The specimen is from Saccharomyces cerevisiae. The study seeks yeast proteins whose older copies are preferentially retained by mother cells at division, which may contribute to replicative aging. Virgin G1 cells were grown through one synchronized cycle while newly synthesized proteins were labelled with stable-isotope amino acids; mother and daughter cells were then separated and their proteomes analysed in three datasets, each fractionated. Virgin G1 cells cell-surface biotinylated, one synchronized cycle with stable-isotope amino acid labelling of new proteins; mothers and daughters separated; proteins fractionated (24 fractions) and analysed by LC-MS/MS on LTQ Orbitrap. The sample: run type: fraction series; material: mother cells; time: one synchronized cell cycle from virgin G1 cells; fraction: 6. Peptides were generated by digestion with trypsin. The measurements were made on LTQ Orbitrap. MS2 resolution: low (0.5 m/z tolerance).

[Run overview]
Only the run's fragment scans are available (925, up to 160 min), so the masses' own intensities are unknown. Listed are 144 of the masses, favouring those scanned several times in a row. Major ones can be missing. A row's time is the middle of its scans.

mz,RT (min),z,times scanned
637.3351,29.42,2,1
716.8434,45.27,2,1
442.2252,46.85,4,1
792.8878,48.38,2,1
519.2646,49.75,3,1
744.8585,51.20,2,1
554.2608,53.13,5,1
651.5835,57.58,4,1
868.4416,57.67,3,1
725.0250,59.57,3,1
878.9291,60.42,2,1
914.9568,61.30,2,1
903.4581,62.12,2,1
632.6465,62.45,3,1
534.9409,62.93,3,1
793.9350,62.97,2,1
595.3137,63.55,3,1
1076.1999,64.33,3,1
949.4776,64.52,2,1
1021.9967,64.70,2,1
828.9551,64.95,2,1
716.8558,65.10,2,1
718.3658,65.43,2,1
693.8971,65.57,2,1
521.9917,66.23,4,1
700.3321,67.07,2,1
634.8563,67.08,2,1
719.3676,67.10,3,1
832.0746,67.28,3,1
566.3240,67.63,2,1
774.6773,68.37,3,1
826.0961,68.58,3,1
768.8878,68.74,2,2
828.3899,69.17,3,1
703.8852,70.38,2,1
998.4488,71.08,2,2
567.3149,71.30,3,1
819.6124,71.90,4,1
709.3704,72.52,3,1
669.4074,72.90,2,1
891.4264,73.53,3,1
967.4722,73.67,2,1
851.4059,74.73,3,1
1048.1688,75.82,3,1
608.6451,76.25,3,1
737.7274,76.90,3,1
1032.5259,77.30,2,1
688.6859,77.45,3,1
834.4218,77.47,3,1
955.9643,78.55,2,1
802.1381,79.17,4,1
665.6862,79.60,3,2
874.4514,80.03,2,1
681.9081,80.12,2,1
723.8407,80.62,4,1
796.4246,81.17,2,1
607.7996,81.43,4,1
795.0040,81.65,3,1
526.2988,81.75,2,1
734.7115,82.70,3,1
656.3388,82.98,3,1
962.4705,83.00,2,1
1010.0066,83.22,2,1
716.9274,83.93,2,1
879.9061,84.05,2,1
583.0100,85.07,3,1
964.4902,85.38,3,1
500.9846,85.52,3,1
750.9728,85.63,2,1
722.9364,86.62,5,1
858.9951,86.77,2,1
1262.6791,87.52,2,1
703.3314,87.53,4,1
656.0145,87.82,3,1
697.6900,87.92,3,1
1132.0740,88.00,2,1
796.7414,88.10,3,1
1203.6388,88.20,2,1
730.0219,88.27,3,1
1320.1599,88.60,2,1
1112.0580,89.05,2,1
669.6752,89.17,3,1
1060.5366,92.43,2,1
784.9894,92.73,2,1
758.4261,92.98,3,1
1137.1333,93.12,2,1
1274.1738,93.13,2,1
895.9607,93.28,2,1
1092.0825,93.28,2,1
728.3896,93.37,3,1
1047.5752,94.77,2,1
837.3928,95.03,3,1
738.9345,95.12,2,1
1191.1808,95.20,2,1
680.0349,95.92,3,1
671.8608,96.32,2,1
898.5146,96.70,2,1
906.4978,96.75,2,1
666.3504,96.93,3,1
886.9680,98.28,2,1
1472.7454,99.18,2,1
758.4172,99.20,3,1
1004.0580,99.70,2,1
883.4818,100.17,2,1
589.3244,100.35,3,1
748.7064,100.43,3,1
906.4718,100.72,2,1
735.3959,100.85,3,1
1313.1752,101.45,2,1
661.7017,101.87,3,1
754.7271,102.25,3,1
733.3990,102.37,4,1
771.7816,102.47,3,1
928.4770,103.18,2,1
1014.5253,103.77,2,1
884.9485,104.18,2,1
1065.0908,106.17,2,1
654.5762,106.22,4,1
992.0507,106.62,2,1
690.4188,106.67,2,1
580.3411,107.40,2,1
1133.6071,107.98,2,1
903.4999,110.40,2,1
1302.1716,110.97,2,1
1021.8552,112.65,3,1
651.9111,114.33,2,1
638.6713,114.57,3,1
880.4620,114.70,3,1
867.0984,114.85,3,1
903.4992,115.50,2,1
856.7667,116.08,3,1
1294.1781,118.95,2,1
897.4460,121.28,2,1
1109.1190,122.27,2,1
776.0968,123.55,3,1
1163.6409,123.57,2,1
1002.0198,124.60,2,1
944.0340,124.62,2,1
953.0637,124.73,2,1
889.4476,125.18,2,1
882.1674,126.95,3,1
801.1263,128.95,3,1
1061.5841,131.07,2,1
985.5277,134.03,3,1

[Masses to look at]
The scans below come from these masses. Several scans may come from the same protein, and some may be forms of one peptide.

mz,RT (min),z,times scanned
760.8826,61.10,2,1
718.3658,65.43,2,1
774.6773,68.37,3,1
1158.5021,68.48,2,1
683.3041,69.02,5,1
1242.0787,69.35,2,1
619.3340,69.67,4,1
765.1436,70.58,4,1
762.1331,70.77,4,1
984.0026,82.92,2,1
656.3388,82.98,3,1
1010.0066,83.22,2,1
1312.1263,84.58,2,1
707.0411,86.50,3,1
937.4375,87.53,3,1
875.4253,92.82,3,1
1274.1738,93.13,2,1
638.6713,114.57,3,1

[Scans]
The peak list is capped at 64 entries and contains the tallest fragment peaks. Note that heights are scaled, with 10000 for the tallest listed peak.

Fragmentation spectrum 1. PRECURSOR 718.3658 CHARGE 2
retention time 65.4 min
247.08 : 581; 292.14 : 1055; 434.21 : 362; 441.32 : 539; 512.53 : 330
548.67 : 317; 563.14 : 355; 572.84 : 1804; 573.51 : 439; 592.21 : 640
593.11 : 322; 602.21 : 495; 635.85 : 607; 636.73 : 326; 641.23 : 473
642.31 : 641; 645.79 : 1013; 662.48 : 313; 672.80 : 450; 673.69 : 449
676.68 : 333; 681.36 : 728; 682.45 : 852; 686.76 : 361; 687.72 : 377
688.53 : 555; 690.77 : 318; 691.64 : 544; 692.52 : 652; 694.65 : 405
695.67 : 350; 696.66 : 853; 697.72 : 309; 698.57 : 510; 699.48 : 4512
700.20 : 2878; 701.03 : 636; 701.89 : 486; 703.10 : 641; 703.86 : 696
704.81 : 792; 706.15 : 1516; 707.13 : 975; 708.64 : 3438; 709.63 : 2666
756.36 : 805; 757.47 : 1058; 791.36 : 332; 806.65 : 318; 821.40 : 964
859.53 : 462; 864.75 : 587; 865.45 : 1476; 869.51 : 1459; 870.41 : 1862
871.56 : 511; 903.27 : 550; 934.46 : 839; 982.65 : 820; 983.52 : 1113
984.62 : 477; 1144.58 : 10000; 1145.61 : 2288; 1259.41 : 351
What each peak is: 434.21 = y4+, 563.14 = y5+ +E, 692.52 = y6+ +E, 821.40 = y7+ +E, 934.46 = y8+ +I, 1144.58 = y10+ +PI, 572.84 = y10++, 292.14 = b2+ +YK, 1145.61 = y10+ M+1
Leading candidate: YKPIIEEEAGMR (prob. 99%)

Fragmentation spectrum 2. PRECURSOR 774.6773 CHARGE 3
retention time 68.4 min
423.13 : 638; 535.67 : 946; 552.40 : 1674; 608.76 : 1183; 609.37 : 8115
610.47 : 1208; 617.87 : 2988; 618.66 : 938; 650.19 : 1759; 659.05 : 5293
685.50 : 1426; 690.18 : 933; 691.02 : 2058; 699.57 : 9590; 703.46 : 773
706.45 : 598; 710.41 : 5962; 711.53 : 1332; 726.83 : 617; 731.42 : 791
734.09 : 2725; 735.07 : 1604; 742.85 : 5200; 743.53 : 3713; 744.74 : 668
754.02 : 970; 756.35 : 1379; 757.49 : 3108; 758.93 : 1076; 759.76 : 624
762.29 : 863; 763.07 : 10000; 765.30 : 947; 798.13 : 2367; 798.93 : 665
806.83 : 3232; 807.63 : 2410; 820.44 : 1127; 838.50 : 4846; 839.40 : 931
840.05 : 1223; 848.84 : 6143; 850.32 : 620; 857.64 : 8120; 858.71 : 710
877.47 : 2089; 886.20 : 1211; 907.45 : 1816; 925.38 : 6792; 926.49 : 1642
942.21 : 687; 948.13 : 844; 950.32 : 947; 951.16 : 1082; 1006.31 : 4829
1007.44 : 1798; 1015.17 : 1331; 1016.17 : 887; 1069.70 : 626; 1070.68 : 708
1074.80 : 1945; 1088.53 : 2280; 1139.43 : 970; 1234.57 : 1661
What each peak is: 423.13 = y3+ +ELR(+6), 609.37 = y5+ +GE, 710.41 = y6+ +T, 838.50 = y8+ +GA, 925.38 = y9+ +S, 1088.53 = y10+ +Y, 659.05 = y12++ +PM, 706.45 = b6+, 1006.31 = b9+ +GNE, 1234.57 = b11+ +PM, 617.87 = b11++, 699.57 = b12++ +Y, 742.85 = b13++ +S, 806.83 = b15++ +GA, 857.64 = b16++ +T, 886.20 = b17++ +G, 1015.17 = b19++ +EE, 820.44 = y8-H2O+, 907.45 = y9-H2O+, 1070.68 = y10-H2O+, 608.76 = b11-H2O++, 762.29 = b14-H2O++, 552.40 = y4+ or b10++, 877.47 = b8+ or y16++, 711.53 = y6+ M+1, 839.40 = y8+ M+1, 926.49 = y9+ M+1, 1007.44 = b9+ M+1
Leading candidate: AGYNYHGNEPMYSGATGEELR(+6) (prob. 99%)

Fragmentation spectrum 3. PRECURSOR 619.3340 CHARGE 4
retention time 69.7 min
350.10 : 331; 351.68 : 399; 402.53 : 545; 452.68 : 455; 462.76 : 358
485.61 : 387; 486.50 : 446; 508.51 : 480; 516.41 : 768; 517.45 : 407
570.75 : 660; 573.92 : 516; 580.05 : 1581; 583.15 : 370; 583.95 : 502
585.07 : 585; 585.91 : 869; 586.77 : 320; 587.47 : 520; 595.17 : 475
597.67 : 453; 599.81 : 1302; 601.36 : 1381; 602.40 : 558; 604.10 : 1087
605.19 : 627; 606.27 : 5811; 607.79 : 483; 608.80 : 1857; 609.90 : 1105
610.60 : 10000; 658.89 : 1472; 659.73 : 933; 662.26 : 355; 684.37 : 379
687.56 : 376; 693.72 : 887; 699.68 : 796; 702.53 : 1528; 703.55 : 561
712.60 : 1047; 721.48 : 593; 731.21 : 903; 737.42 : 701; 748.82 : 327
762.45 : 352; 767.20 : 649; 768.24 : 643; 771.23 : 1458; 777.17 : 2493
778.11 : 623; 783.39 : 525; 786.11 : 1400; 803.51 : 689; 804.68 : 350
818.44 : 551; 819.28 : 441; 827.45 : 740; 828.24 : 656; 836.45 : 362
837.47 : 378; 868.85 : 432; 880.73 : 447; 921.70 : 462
What each peak is: 516.41 = y4+, 702.53 = y6+ +SV, 803.51 = y7+ +T, 610.60 = y11++, 658.89 = y12++ +P, 580.05 = b10++, 786.11 = b14++, 601.36 = y11-H2O++, 712.60 = b13-H2O++, 703.55 = y6+ M+1, 804.68 = y7+ M+1
Leading candidate: ETDK(+6)EVVLTHPADETTSVHILK(+6) (prob. 99%)

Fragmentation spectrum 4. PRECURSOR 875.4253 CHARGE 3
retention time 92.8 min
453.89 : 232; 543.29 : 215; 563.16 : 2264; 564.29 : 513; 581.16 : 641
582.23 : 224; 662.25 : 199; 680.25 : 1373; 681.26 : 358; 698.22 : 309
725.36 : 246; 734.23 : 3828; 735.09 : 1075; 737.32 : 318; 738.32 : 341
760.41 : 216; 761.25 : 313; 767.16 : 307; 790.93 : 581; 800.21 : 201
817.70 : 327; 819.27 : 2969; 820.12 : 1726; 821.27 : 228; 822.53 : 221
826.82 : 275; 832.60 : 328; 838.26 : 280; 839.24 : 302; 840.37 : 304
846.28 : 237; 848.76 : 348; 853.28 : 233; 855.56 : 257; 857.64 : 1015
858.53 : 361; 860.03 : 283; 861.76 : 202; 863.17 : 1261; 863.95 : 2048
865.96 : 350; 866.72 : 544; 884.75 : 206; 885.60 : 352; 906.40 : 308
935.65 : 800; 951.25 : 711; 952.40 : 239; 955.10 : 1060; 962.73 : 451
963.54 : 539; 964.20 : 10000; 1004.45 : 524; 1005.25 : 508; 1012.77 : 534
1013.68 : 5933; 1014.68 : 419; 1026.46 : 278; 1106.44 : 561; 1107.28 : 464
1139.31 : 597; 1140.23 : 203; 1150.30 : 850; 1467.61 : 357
What each peak is: 1467.61 = y12+, 734.23 = y12++, 790.93 = y13++ +I, 819.27 = y14++ +G, 935.65 = y16++ +TM, 964.20 = y17++ +G, 1013.68 = y18++ +V, 1150.30 = y20++ +SW, 698.22 = b6+, 955.10 = y17-H2O++, 680.25 = b6-H2O+, 737.32 = b7-H2O+, 1026.46 = b10-H2O+, 681.26 = b6-H2O+ M+1
Leading candidate: EPVSWVGTMGIPTDELPHEVC(cam)HK(+6) (prob. 90%)

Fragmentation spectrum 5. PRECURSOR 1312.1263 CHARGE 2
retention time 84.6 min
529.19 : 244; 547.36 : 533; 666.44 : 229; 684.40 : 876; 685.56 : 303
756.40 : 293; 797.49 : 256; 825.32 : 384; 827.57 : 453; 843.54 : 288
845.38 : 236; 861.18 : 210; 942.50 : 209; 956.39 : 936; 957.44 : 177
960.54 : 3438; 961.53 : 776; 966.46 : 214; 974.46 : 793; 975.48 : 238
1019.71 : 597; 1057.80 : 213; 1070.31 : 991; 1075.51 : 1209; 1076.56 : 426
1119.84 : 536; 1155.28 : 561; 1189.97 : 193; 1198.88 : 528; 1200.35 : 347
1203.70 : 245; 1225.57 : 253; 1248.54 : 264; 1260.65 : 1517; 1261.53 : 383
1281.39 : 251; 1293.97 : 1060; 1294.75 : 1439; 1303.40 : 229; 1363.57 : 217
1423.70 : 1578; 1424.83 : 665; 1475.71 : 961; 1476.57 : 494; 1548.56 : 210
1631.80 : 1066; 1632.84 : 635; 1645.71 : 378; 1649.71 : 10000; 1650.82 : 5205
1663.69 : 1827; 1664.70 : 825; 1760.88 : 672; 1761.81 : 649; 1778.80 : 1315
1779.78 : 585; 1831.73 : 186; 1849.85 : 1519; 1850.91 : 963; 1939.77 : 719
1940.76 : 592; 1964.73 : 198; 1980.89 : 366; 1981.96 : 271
What each peak is: 547.36 = y5+, 684.40 = y6+ +H, 797.49 = y7+ +I, 960.54 = y8+ +Y, 1075.51 = y9+ +D, 1203.70 = y10+ +K, 1260.65 = y11+ +G, 1423.70 = y12+ +Y, 1649.71 = y14+ +PE, 825.32 = y14++, 1778.80 = y15+ +E, 1849.85 = y16+ +A, 1980.89 = y17+ +M, 1019.71 = y18++ +G, 1070.31 = y19++ +T, 1155.28 = y21++ +AV, 845.38 = b10+, 974.46 = b11+ +E, 1363.57 = b14+ +PEY, 1663.69 = b17+ +GKD, 1939.77 = b19+ +YI, 529.19 = y5-H2O+, 666.44 = y6-H2O+, 942.50 = y8-H2O+, 1631.80 = y14-H2O+, 1760.88 = y15-H2O+, 756.40 = b9-H2O+, 956.39 = b11-H2O+, 1645.71 = b17-H2O+, 685.56 = y6+ M+1, 961.53 = y8+ M+1, 975.48 = b11+ M+1, 1076.56 = y9+ M+1, 1261.53 = y11+ M+1, 1424.83 = y12+ M+1, 1650.82 = y14+ M+1, 1664.70 = b17+ M+1, 1779.78 = y15+ M+1, 1850.91 = y16+ M+1, 1940.76 = b19+ M+1, 1981.96 = y17+ M+1
Leading candidate: GGISAVTGMAEPEYGKDYIHSVADR (prob. 99%)

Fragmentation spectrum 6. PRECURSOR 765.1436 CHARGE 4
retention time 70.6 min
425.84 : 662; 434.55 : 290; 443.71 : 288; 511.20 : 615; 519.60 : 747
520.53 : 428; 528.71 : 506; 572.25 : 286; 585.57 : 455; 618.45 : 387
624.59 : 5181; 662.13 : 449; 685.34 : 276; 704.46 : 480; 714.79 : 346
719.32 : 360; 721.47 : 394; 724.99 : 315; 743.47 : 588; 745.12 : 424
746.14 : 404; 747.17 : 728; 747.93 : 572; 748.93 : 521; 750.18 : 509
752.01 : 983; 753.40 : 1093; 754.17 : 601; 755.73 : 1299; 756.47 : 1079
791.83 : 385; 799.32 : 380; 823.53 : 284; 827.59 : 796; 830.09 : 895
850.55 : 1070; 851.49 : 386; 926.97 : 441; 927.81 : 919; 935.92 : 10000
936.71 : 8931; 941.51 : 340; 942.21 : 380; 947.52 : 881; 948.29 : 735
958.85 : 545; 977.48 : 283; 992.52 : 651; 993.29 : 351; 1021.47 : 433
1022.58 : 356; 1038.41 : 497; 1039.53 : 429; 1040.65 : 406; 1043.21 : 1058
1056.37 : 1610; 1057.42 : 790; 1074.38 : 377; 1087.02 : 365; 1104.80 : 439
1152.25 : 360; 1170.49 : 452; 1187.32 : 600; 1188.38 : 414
What each peak is: 753.40 = y7+, 850.55 = y8+ +P, 830.09 = y15++, 935.92 = y17++ +PD, 624.59 = y17+++, 992.52 = y18++ +I, 1043.21 = y19++ +T, 572.25 = b6+, 685.34 = b7+ +I, 799.32 = b8+ +N, 1074.38 = b11+ +SST, 927.81 = y17-NH3++, 1056.37 = b11-H2O+, 851.49 = y8+ M+1
Leading candidate: SPSGNEINSSTIPDNHPVLNK(+6)PALESEAK(+6) (prob. 90%)

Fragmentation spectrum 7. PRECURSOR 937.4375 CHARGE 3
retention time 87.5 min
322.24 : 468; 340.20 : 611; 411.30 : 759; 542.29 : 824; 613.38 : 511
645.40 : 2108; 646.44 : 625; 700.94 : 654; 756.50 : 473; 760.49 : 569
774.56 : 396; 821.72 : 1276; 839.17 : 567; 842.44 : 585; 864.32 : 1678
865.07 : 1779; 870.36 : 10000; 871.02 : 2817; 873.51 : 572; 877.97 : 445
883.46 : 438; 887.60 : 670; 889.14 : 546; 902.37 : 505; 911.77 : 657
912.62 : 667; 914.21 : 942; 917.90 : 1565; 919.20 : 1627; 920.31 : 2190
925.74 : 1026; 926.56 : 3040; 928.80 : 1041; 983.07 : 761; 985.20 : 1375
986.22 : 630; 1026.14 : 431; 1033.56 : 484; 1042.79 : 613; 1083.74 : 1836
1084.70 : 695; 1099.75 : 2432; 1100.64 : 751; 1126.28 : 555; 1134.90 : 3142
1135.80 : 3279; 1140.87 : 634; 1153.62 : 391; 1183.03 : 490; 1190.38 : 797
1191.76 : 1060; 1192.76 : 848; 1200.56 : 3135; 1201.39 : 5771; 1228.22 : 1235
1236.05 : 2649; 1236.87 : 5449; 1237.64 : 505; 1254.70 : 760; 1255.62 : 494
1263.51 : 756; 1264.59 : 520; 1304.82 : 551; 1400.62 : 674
What each peak is: 645.40 = y5+, 760.49 = y6+ +D, 873.51 = y7+ +L, 1263.51 = y10+ +ETC(cam), 1400.62 = y11+ +H, 700.94 = y11++, 821.72 = y13++ +IQ, 877.97 = y14++ +I, 928.80 = y15++ +T, 985.20 = y16++ +L, 1042.79 = y17++ +D, 1099.75 = y18++ +N, 1134.90 = y19++ +A, 1200.56 = y20++ +M, 1236.05 = y21++ +A, 1304.82 = y22++ +H, 870.36 = y22+++, 914.21 = y23+++ +M, 340.20 = b3+ +AMH, 411.30 = b4+ +A, 542.29 = b5+ +M, 613.38 = b6+ +A, 842.44 = b8+ +ND, 774.56 = b14++, 839.17 = b15++ +E, 1026.14 = b18++ +TC(cam)L, 1083.74 = b19++ +D, 1191.76 = y20-H2O++, 646.44 = y5+ M+1
Leading candidate: AMHAMANDLTIIQHETC(cam)LDNVEQR (prob. 99%)

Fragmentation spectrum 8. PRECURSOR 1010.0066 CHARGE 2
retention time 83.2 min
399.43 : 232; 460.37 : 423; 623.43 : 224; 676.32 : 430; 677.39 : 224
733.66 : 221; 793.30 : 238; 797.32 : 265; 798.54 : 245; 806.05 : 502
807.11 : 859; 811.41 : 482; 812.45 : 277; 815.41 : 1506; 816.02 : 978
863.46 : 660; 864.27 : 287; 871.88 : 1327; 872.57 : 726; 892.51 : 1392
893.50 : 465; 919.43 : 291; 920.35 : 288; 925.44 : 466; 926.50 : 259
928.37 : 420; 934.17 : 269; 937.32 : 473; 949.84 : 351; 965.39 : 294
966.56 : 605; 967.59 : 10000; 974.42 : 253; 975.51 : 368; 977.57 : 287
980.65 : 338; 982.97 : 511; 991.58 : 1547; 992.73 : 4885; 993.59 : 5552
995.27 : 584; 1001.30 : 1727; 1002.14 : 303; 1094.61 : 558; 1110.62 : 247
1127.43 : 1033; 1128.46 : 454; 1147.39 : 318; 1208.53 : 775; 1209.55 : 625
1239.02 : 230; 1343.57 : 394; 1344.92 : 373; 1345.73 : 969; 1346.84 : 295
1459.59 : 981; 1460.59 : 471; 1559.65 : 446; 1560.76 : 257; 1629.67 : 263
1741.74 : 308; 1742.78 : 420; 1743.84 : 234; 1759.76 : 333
What each peak is: 460.37 = y4+, 676.32 = y6+ +SE, 892.51 = y8+ +SE, 1094.61 = y10+ +SD, 1208.53 = y11+ +N, 1345.73 = y12+ +H, 1459.59 = y13+ +N, 815.41 = y15++ +GL, 871.88 = y16++ +L, 811.41 = b7+, 925.44 = b8+ +N, 1127.43 = b10+ +SD, 1343.57 = b12+ +SE, 1559.65 = b14+ +SE, 1759.76 = b16+ +SI, 793.30 = b7-H2O+, 1110.62 = b10-NH3+, 1741.74 = b16-H2O+, 1001.30 = precursor-H2O++, 677.39 = y6+ M+1, 812.45 = b7+ M+1, 893.50 = y8+ M+1, 926.50 = b8+ M+1, 1128.46 = b10+ M+1, 1209.55 = y11+ M+1, 1346.84 = y12+ M+1, 1460.59 = y13+ M+1, 1560.76 = b14+ M+1
Leading candidate: YLLGLNHNSDSESESILK (prob. 99%)

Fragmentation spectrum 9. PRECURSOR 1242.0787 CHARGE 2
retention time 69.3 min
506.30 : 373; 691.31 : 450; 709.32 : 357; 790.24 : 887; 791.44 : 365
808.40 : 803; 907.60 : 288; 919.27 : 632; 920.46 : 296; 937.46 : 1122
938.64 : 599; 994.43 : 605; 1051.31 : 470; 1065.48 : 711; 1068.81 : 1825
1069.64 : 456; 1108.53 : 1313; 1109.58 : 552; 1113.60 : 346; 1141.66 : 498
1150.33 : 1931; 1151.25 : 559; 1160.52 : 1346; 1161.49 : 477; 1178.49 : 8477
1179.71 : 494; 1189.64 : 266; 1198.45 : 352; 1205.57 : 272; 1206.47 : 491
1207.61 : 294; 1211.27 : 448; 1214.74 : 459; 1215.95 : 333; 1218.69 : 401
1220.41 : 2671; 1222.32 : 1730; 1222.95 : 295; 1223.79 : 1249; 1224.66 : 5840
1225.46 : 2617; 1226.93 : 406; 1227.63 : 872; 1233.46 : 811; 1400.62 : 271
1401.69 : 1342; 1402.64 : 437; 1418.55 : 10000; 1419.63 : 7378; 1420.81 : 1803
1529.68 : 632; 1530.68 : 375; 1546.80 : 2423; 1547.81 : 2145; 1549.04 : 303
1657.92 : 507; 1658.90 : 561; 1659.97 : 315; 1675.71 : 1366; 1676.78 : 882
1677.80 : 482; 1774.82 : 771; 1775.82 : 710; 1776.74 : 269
What each peak is: 506.30 = y4+, 907.60 = y8+, 994.43 = y9+ +S, 1051.31 = y10+ +G, 1108.53 = y11+ +G, 1222.32 = y12+ +N, 1418.55 = y14+ +PV, 1546.80 = y15+ +K, 1675.71 = y16+ +E, 1774.82 = y17+ +V, 1068.81 = y20++ +TME, 1150.33 = y21++ +Y, 709.32 = b6+, 808.40 = b7+ +V, 937.46 = b8+ +E, 1065.48 = b9+ +K, 1205.57 = y12-NH3+, 1400.62 = y14-H2O+, 1401.69 = y14-NH3+, 1529.68 = y15-NH3+, 1657.92 = y16-H2O+, 1658.90 = y16-NH3+, 691.31 = b6-H2O+, 790.24 = b7-H2O+, 919.27 = b8-H2O+, 920.46 = b8-H2O+ M+1, 938.64 = b8+ M+1, 1109.58 = y11+ M+1, 1402.64 = y14-NH3+ M+1, 1419.63 = y14+ M+1, 1530.68 = y15-NH3+ M+1, 1547.81 = y15+ M+1, 1659.97 = y16-NH3+ M+1, 1676.78 = y16+ M+1, 1775.82 = y17+ M+1
Leading candidate: SPYTMEVEKPVNGGSGNTEMVTR (prob. 99%)

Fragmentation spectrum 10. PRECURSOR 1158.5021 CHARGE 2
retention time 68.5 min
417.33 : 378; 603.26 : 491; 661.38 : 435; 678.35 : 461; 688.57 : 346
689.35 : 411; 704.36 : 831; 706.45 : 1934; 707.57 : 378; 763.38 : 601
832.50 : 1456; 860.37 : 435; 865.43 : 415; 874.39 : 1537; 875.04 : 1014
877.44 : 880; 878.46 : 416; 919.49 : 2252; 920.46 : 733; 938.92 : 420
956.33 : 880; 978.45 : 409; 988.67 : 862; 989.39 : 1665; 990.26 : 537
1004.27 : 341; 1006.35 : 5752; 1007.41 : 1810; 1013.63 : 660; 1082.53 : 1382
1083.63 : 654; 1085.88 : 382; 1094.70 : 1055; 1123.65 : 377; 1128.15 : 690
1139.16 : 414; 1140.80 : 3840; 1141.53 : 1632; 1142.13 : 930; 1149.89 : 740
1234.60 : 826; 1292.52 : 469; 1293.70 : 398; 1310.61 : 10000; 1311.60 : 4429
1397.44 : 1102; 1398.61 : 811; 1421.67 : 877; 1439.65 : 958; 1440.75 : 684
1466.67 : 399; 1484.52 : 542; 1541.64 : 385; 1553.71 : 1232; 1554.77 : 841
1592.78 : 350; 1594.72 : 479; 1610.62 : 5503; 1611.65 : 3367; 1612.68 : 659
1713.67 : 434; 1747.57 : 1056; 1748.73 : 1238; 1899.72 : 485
Relative to scan 2, this peptide measures about 6.02 Da lighter. Recurring here: scan 2's b6+, b9+ and b11+. Shifted by that mass: that scan's y3+ to 417.33, y5+ to 603.26, y6+ to 704.36, y8+ to 832.50, y9+ to 919.49.
What each peak is: 417.33 = y3+ +ELR, 603.26 = y5+ +GE, 704.36 = y6+ +T, 832.50 = y8+ +GA, 919.49 = y9+ +S, 1082.53 = y10+ +Y, 1310.61 = y12+ +PM, 1439.65 = y13+ +E, 1553.71 = y14+ +N, 1610.62 = y15+ +G, 1747.57 = y16+ +H, 874.39 = y16++, 956.33 = y17++ +Y, 1094.70 = y19++ +YN, 706.45 = b6+, 763.38 = b7+ +G, 877.44 = b8+ +N, 1006.35 = b9+ +E, 1234.60 = b11+ +PM, 1397.44 = b12+ +Y, 1484.52 = b13+ +S, 1541.64 = b14+ +G, 1713.67 = b16+ +AT, 1899.72 = b18+ +GE, 1292.52 = y12-H2O+, 1421.67 = y13-H2O+, 1592.78 = y15-H2O+, 865.43 = y16-H2O++, 689.35 = b6-NH3+, 860.37 = b8-NH3+, 989.39 = b9-NH3+, 1466.67 = b13-H2O+, 1594.72 = b15-H2O+, 678.35 = a6+, 978.45 = a9+, 707.57 = b6+ M+1, 878.46 = b8+ M+1, 920.46 = y9+ M+1, 990.26 = b9-NH3+ M+1, 1007.41 = b9+ M+1, 1083.63 = y10+ M+1, 1311.60 = y12+ M+1, 1398.61 = b12+ M+1, 1440.75 = y13+ M+1, 1554.77 = y14+ M+1, 1611.65 = y15+ M+1, 1748.73 = y16+ M+1
Leading candidate: AGYNYHGNEPMYSGATGEELR (prob. 99%)

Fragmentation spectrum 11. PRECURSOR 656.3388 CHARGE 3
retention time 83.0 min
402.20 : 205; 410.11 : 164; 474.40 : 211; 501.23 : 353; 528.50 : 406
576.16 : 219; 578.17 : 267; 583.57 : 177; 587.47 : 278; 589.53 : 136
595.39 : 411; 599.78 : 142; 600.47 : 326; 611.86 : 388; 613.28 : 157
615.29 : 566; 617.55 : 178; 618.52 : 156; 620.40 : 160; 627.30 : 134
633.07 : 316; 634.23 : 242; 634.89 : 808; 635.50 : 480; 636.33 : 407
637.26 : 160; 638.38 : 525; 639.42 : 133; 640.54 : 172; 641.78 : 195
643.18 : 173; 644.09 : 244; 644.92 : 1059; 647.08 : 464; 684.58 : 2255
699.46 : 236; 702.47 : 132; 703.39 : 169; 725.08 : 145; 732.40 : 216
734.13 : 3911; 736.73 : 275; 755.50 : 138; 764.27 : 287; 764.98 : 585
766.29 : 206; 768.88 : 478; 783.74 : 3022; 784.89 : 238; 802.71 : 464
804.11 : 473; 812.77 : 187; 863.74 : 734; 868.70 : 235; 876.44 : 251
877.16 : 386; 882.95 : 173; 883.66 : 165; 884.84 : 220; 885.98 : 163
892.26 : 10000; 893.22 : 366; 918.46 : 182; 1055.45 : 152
What each peak is: 474.40 = y4+, 587.47 = y5+ +I, 528.50 = y9++, 634.89 = y11++ +NV, 684.58 = y12++ +V, 734.13 = y13++ +V, 783.74 = y14++ +V, 892.26 = y16++ +GC(cam), 402.20 = b4+, 501.23 = b5+ +V, 600.47 = b6+ +V, 699.46 = b7+ +V, 804.11 = b15++
Leading candidate: AIGC(cam)VVVNVHSEDIIEGR (prob. 99%)

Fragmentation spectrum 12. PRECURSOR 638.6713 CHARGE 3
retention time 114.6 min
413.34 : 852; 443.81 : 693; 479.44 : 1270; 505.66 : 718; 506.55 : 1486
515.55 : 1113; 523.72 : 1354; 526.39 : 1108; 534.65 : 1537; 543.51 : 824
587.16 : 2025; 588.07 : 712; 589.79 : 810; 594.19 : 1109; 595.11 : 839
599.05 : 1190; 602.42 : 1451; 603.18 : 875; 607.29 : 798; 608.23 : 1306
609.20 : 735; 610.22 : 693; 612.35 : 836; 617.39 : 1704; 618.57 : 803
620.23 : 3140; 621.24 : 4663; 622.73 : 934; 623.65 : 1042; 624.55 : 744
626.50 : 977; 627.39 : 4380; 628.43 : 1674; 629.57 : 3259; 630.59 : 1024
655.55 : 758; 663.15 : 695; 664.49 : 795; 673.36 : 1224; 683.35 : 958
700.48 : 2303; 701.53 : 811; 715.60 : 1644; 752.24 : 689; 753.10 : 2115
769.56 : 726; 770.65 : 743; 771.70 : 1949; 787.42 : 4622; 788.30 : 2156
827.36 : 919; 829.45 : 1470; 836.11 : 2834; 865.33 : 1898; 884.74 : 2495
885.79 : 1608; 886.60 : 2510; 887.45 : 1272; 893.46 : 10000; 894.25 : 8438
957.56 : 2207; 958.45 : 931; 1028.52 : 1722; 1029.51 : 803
What each peak is: 413.34 = y3+ +EHK, 526.39 = y4+ +L, 673.36 = y5+ +F, 787.42 = y6+ +N, 886.60 = y7+ +V, 443.81 = y7++, 543.51 = y9++ +QA, 664.49 = y11++ +IE, 771.70 = y13++ +TL, 836.11 = y14++ +E, 893.46 = y15++ +D, 700.48 = b6+, 829.45 = b7+ +E, 1028.52 = b9+ +QA, 621.24 = b11++ +VN, 769.56 = y6-H2O+, 683.35 = b6-NH3+, 479.44 = y8++ or b8++, 884.74 = b15++ or y15-H2O++, 957.56 = y8+ or b8+, 701.53 = b6+ M+1, 788.30 = y6+ M+1, 887.45 = y7+ M+1, 1029.51 = b9+ M+1
Leading candidate: KDETLIEQAVNFLEHK (prob. 99%)

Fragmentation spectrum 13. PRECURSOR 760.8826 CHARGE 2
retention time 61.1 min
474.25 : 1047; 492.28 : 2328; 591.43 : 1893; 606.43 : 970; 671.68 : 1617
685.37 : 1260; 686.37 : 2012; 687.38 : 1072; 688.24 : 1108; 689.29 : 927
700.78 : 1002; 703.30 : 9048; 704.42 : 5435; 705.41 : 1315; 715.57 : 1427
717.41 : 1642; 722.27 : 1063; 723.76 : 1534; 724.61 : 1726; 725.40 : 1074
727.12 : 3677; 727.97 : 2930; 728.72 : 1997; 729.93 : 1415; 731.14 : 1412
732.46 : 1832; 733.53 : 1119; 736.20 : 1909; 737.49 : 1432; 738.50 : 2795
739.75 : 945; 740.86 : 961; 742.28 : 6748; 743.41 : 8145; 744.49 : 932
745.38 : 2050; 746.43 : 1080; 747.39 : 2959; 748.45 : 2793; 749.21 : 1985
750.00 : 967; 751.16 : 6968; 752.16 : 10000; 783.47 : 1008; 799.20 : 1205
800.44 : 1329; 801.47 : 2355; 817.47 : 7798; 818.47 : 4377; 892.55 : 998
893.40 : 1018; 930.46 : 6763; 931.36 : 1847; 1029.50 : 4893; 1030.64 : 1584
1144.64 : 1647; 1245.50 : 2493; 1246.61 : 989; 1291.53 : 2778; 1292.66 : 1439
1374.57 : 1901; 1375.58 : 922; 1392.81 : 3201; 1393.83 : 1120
What each peak is: 606.43 = y5+, 703.30 = y6+ +P, 817.47 = y7+ +N, 930.46 = y8+ +I, 1029.50 = y9+ +V, 1144.64 = y10+ +D, 1291.53 = y11+ +F, 1392.81 = y12+ +T, 492.28 = b4+, 591.43 = b5+ +V, 1245.50 = b11+, 1374.57 = b12+ +E, 685.37 = y6-H2O+, 474.25 = b4-H2O+, 686.37 = b6-H2O+, 800.44 = b7-H2O+, 801.47 = b7-NH3+, 752.16 = precursor-H2O++, 931.36 = y8+ M+1, 1030.64 = y9+ M+1, 1246.61 = b11+ M+1, 1292.66 = y11+ M+1, 1375.58 = b12+ M+1, 1393.83 = y12+ M+1
Leading candidate: KTFDVINPSNEEK (prob. 99%)

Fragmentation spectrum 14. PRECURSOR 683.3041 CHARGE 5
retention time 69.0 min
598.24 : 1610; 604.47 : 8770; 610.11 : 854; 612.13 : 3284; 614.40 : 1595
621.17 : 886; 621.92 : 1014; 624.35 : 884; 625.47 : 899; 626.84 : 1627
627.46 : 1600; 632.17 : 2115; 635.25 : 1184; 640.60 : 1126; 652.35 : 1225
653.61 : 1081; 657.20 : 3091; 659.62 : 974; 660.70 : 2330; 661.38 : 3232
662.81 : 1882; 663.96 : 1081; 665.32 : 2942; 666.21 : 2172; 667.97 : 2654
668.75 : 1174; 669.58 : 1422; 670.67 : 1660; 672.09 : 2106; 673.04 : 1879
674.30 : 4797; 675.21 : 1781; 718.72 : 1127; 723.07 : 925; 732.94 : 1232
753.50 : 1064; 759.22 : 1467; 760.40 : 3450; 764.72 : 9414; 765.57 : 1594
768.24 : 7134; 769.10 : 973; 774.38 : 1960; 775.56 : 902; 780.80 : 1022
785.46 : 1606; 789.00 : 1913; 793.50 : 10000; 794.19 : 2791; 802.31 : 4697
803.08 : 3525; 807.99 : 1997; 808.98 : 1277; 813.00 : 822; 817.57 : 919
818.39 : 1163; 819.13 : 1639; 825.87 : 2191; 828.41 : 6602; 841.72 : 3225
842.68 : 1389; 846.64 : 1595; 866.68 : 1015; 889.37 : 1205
What each peak is: 774.38 = y6+, 889.37 = y7+ +D, 841.72 = y14++, 802.31 = b13++, 775.56 = y6+ M+1
Leading candidate: NEDQRPHDYSDMDKFPRPSHADFTYSEK (prob. 90%)

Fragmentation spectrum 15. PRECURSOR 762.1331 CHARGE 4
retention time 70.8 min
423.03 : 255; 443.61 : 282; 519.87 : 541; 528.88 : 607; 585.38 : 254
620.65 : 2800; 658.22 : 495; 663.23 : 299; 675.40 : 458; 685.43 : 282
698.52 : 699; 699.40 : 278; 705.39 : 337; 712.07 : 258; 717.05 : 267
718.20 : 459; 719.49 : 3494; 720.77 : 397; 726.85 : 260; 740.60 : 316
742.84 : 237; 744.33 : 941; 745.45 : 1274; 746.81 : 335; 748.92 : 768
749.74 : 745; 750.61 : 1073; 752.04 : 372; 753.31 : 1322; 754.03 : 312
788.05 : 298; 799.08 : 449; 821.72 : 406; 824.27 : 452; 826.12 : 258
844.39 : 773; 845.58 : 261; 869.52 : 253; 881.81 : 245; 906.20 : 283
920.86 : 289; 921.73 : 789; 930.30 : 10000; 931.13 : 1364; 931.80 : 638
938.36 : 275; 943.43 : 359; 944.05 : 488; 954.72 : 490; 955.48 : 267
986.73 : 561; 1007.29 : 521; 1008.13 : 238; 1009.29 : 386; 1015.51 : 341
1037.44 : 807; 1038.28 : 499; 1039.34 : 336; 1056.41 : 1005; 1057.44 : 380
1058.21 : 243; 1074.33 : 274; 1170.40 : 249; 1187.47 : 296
Against scan 6, this peptide measures about 12.04 Da lighter. Recurring here: that scan's b7+ and b11+. Moved by the same mass, divided by the ion's charge: that scan's y17++ to 930.30, y17+++ to 620.65.
What each peak is: 844.39 = y8+, 930.30 = y17++, 620.65 = y17+++, 685.43 = b7+, 1074.33 = b11+, 1187.47 = b12+ +I, 1056.41 = b11-H2O+, 1037.44 = b20++ or y19++, 845.58 = y8+ M+1
Leading candidate: SPSGNEINSSTIPDNHPVLNKPALESEAK (prob. 99%)

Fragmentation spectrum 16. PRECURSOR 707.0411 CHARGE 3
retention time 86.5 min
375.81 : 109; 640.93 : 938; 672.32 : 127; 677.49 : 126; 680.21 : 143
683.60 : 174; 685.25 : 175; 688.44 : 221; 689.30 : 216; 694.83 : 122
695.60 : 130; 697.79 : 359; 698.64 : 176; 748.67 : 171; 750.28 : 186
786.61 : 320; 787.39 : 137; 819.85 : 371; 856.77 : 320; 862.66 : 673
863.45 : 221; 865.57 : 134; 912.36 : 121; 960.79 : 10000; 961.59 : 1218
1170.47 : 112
What each peak is: 960.79 = y16++, 640.93 = y16+++
Leading candidate: AKPFNIEIIEVDC(cam)SDIKK (prob. 60%)

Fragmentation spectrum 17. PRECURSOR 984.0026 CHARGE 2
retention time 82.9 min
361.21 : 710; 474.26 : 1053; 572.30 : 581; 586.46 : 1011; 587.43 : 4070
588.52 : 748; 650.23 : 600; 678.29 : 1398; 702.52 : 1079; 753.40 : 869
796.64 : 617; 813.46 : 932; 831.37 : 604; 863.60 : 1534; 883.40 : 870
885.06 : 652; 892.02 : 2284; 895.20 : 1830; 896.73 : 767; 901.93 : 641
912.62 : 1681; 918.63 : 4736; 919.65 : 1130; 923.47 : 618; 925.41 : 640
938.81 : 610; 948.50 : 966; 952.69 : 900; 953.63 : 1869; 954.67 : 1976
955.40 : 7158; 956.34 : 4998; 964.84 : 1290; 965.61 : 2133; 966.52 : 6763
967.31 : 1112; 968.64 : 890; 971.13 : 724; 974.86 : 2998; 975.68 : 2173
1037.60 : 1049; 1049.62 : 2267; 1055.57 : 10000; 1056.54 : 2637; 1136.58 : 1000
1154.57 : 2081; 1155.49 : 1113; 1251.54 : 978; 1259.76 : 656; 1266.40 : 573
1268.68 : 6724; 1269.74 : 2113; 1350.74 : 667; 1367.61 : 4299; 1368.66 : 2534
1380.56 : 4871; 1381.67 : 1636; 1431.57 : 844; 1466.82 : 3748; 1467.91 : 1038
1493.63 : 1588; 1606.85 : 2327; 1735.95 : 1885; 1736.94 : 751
The same neutral mass as scan 11, at another charge and at about the same time. Recurring here: that scan's y4+, y5+ and y16++.
What each peak is: 361.21 = y3+ +EGR, 474.26 = y4+ +I, 587.43 = y5+ +I, 702.52 = y6+ +D, 831.37 = y7+ +E, 918.63 = y8+ +S, 1055.57 = y9+ +H, 1154.57 = y10+ +V, 1268.68 = y11+ +N, 1367.61 = y12+ +V, 1466.82 = y13+ +V, 863.60 = y15++ +C(cam)V, 892.02 = y16++ +G, 948.50 = y17++ +I, 813.46 = b8+, 912.62 = b9+ +V, 1049.62 = b10+ +H, 1380.56 = b13+ +SED, 1606.85 = b15+ +II, 1735.95 = b16+ +E, 1037.60 = y9-H2O+, 1350.74 = y12-NH3+, 796.64 = b8-NH3+, 572.30 = a6+, 1136.58 = b11+ or y10-H2O+, 974.86 = precursor-H2O++, 588.52 = y5+ M+1, 919.65 = y8+ M+1, 1056.54 = y9+ M+1, 1155.49 = y10+ M+1, 1269.74 = y11+ M+1, 1368.66 = y12+ M+1, 1381.67 = b13+ M+1, 1467.91 = y13+ M+1, 1736.94 = b16+ M+1
Leading candidate: AIGC(cam)VVVNVHSEDIIEGR (prob. 99%)

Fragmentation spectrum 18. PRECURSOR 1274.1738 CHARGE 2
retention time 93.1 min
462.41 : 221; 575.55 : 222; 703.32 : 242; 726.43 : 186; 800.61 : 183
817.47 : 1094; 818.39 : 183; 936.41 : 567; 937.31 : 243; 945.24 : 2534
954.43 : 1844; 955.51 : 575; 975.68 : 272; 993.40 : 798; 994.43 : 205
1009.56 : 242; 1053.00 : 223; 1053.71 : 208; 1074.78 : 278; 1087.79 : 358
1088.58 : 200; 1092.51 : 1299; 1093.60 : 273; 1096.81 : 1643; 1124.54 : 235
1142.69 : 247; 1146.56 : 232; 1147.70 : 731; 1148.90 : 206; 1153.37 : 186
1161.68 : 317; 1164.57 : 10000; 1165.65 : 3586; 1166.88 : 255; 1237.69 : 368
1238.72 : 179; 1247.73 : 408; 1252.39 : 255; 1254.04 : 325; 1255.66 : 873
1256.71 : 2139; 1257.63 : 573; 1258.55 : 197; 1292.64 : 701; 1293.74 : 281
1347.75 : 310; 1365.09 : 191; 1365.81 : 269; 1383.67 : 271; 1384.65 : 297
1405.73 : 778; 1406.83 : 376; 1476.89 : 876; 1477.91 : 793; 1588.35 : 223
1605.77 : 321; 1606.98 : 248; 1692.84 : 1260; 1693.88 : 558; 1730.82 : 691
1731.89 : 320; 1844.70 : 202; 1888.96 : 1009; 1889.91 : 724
What each peak is: 703.32 = y6+, 817.47 = y7+ +N, 954.43 = y8+ +H, 1164.57 = y10+ +PI, 1292.64 = y11+ +Q, 1405.73 = y12+ +L, 1476.89 = y13+ +A, 1605.77 = y14+ +E, 1692.84 = y15+ +S, 1888.96 = y17+ +PV, 945.24 = y17++, 1009.56 = y18++ +E, 1053.00 = y19++ +S, 1096.81 = y20++ +S, 1255.66 = b12+, 1383.67 = b13+ +Q, 1730.82 = b16+ +PIH, 936.41 = y8-H2O+, 1146.56 = y10-H2O+, 1124.54 = b11-H2O+, 1237.69 = b12-H2O+, 818.39 = y7+ M+1, 937.31 = y8-H2O+ M+1, 955.51 = y8+ M+1, 1165.65 = y10+ M+1, 1238.72 = b12-H2O+ M+1, 1293.74 = y11+ M+1, 1406.83 = y12+ M+1, 1477.91 = y13+ M+1, 1693.88 = y15+ M+1, 1731.89 = b16+ M+1, 1889.91 = y17+ M+1
Leading candidate: LLESSEPVSEALQPIHNQLSTVR (prob. 99%)

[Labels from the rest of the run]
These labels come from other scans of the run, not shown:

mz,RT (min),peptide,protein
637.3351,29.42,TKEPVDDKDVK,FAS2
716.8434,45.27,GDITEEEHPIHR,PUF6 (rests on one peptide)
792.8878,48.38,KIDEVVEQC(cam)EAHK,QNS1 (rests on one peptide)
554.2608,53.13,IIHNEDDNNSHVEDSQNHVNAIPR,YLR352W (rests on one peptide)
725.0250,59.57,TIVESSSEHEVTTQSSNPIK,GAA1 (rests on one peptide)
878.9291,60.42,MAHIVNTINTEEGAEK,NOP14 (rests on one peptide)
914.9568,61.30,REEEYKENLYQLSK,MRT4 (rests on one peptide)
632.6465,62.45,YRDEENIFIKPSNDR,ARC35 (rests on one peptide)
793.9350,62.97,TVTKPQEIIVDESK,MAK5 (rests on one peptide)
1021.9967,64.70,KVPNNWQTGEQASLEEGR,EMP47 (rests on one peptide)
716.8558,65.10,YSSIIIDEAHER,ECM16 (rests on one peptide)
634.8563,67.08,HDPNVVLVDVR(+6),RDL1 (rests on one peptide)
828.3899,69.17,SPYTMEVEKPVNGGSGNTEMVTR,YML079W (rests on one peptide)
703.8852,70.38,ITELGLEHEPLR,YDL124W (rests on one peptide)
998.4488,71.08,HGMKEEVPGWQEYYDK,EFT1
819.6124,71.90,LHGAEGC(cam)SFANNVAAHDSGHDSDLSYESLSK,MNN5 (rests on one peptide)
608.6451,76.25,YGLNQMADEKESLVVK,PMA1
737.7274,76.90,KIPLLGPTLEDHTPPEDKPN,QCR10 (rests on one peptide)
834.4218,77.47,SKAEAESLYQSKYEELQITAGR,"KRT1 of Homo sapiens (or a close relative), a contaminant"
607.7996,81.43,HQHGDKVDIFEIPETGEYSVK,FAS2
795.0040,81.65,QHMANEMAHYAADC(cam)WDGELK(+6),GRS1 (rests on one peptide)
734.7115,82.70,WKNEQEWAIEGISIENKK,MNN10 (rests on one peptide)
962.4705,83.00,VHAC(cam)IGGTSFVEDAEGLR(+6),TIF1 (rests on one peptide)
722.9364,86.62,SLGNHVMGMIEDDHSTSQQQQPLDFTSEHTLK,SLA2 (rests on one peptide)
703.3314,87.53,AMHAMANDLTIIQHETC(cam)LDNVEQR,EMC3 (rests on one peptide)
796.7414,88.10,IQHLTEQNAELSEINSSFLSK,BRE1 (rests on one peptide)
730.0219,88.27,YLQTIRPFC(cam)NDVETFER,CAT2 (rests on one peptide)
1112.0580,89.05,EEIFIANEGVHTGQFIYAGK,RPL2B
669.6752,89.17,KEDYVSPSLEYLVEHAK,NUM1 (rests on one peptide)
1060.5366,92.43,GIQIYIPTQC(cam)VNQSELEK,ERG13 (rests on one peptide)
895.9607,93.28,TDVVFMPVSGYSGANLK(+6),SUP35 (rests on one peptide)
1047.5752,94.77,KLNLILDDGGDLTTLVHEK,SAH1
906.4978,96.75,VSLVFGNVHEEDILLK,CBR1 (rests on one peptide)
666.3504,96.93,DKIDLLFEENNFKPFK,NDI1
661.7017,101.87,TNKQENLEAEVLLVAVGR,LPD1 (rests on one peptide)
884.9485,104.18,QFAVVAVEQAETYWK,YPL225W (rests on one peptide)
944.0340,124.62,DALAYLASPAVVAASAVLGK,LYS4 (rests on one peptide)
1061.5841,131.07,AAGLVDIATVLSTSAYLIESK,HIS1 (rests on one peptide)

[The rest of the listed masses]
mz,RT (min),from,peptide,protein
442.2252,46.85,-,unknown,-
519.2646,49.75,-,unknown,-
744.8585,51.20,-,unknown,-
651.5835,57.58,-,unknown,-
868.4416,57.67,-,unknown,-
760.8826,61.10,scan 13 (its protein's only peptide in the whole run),KTFDVINPSNEEK,ALD5 (rests on one peptide)
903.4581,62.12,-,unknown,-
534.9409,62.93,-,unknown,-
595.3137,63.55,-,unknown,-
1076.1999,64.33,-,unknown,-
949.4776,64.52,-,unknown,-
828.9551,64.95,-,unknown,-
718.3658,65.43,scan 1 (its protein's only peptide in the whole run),YKPIIEEEAGMR,SEC16 (rests on one peptide)
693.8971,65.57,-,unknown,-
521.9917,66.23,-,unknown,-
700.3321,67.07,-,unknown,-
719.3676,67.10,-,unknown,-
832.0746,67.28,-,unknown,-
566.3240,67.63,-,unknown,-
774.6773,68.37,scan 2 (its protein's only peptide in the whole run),AGYNYHGNEPMYSGATGEELR(+6),RPA135 (rests on one peptide)
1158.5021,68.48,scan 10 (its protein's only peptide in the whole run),AGYNYHGNEPMYSGATGEELR,RPA135 (rests on one peptide)
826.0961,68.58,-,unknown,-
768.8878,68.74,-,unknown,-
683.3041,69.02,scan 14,NEDQRPHDYSDMDKFPRPSHADFTYSEK,ARO2
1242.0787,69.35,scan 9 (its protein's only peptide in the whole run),SPYTMEVEKPVNGGSGNTEMVTR,YML079W (rests on one peptide)
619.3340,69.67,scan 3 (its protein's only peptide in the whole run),ETDK(+6)EVVLTHPADETTSVHILK(+6),YMR099C (rests on one peptide)
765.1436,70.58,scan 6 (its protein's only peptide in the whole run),SPSGNEINSSTIPDNHPVLNK(+6)PALESEAK(+6),PTA1 (rests on one peptide)
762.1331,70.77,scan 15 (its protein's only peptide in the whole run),SPSGNEINSSTIPDNHPVLNKPALESEAK,PTA1 (rests on one peptide)
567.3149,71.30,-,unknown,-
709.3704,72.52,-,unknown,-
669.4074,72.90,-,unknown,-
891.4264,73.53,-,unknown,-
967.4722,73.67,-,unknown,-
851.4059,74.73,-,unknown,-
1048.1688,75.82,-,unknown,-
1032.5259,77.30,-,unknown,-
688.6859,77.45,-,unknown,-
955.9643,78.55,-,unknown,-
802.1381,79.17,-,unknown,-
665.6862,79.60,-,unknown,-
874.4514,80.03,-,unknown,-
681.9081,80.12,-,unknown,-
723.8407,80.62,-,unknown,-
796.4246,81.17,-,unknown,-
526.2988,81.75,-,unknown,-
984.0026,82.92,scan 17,AIGC(cam)VVVNVHSEDIIEGR,SAC6
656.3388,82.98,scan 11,AIGC(cam)VVVNVHSEDIIEGR,SAC6
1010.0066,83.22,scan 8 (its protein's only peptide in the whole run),YLLGLNHNSDSESESILK,UTP20 (rests on one peptide)
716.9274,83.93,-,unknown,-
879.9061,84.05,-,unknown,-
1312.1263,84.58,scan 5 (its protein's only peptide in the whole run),GGISAVTGMAEPEYGKDYIHSVADR,SVF1 (rests on one peptide)
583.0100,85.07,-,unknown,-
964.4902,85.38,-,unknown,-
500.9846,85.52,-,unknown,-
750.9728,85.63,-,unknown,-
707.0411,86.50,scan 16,AKPFNIEIIEVDC(cam)SDIKK (uncertain),"GCV2, if the peptide is right"
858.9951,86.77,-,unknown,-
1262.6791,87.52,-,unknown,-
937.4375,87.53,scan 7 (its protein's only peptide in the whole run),AMHAMANDLTIIQHETC(cam)LDNVEQR,EMC3 (rests on one peptide)
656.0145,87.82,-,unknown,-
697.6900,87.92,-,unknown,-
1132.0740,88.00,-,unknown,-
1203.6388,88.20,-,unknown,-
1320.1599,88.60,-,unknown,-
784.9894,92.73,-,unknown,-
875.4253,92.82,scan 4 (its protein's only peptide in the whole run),EPVSWVGTMGIPTDELPHEVC(cam)HK(+6),TPS3 (rests on one peptide)
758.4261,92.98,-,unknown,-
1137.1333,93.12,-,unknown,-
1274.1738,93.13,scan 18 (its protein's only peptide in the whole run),LLESSEPVSEALQPIHNQLSTVR,CUB1 (rests on one peptide)
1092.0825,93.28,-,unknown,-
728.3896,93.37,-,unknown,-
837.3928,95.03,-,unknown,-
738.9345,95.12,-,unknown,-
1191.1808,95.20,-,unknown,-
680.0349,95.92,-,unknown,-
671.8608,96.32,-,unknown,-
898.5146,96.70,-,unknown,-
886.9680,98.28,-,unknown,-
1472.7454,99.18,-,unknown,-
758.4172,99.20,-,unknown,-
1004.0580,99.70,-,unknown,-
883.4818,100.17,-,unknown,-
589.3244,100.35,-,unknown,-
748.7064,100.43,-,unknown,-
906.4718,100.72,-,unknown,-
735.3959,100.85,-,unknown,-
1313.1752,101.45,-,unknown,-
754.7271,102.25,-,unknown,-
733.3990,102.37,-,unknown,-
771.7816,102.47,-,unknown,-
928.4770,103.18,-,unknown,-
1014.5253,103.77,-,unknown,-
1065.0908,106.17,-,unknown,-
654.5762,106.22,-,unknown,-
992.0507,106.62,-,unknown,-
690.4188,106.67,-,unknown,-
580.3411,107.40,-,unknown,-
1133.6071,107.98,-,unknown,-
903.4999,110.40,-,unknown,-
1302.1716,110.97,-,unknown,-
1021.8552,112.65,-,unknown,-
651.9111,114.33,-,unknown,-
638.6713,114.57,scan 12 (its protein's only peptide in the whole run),KDETLIEQAVNFLEHK,VMS1 (rests on one peptide)
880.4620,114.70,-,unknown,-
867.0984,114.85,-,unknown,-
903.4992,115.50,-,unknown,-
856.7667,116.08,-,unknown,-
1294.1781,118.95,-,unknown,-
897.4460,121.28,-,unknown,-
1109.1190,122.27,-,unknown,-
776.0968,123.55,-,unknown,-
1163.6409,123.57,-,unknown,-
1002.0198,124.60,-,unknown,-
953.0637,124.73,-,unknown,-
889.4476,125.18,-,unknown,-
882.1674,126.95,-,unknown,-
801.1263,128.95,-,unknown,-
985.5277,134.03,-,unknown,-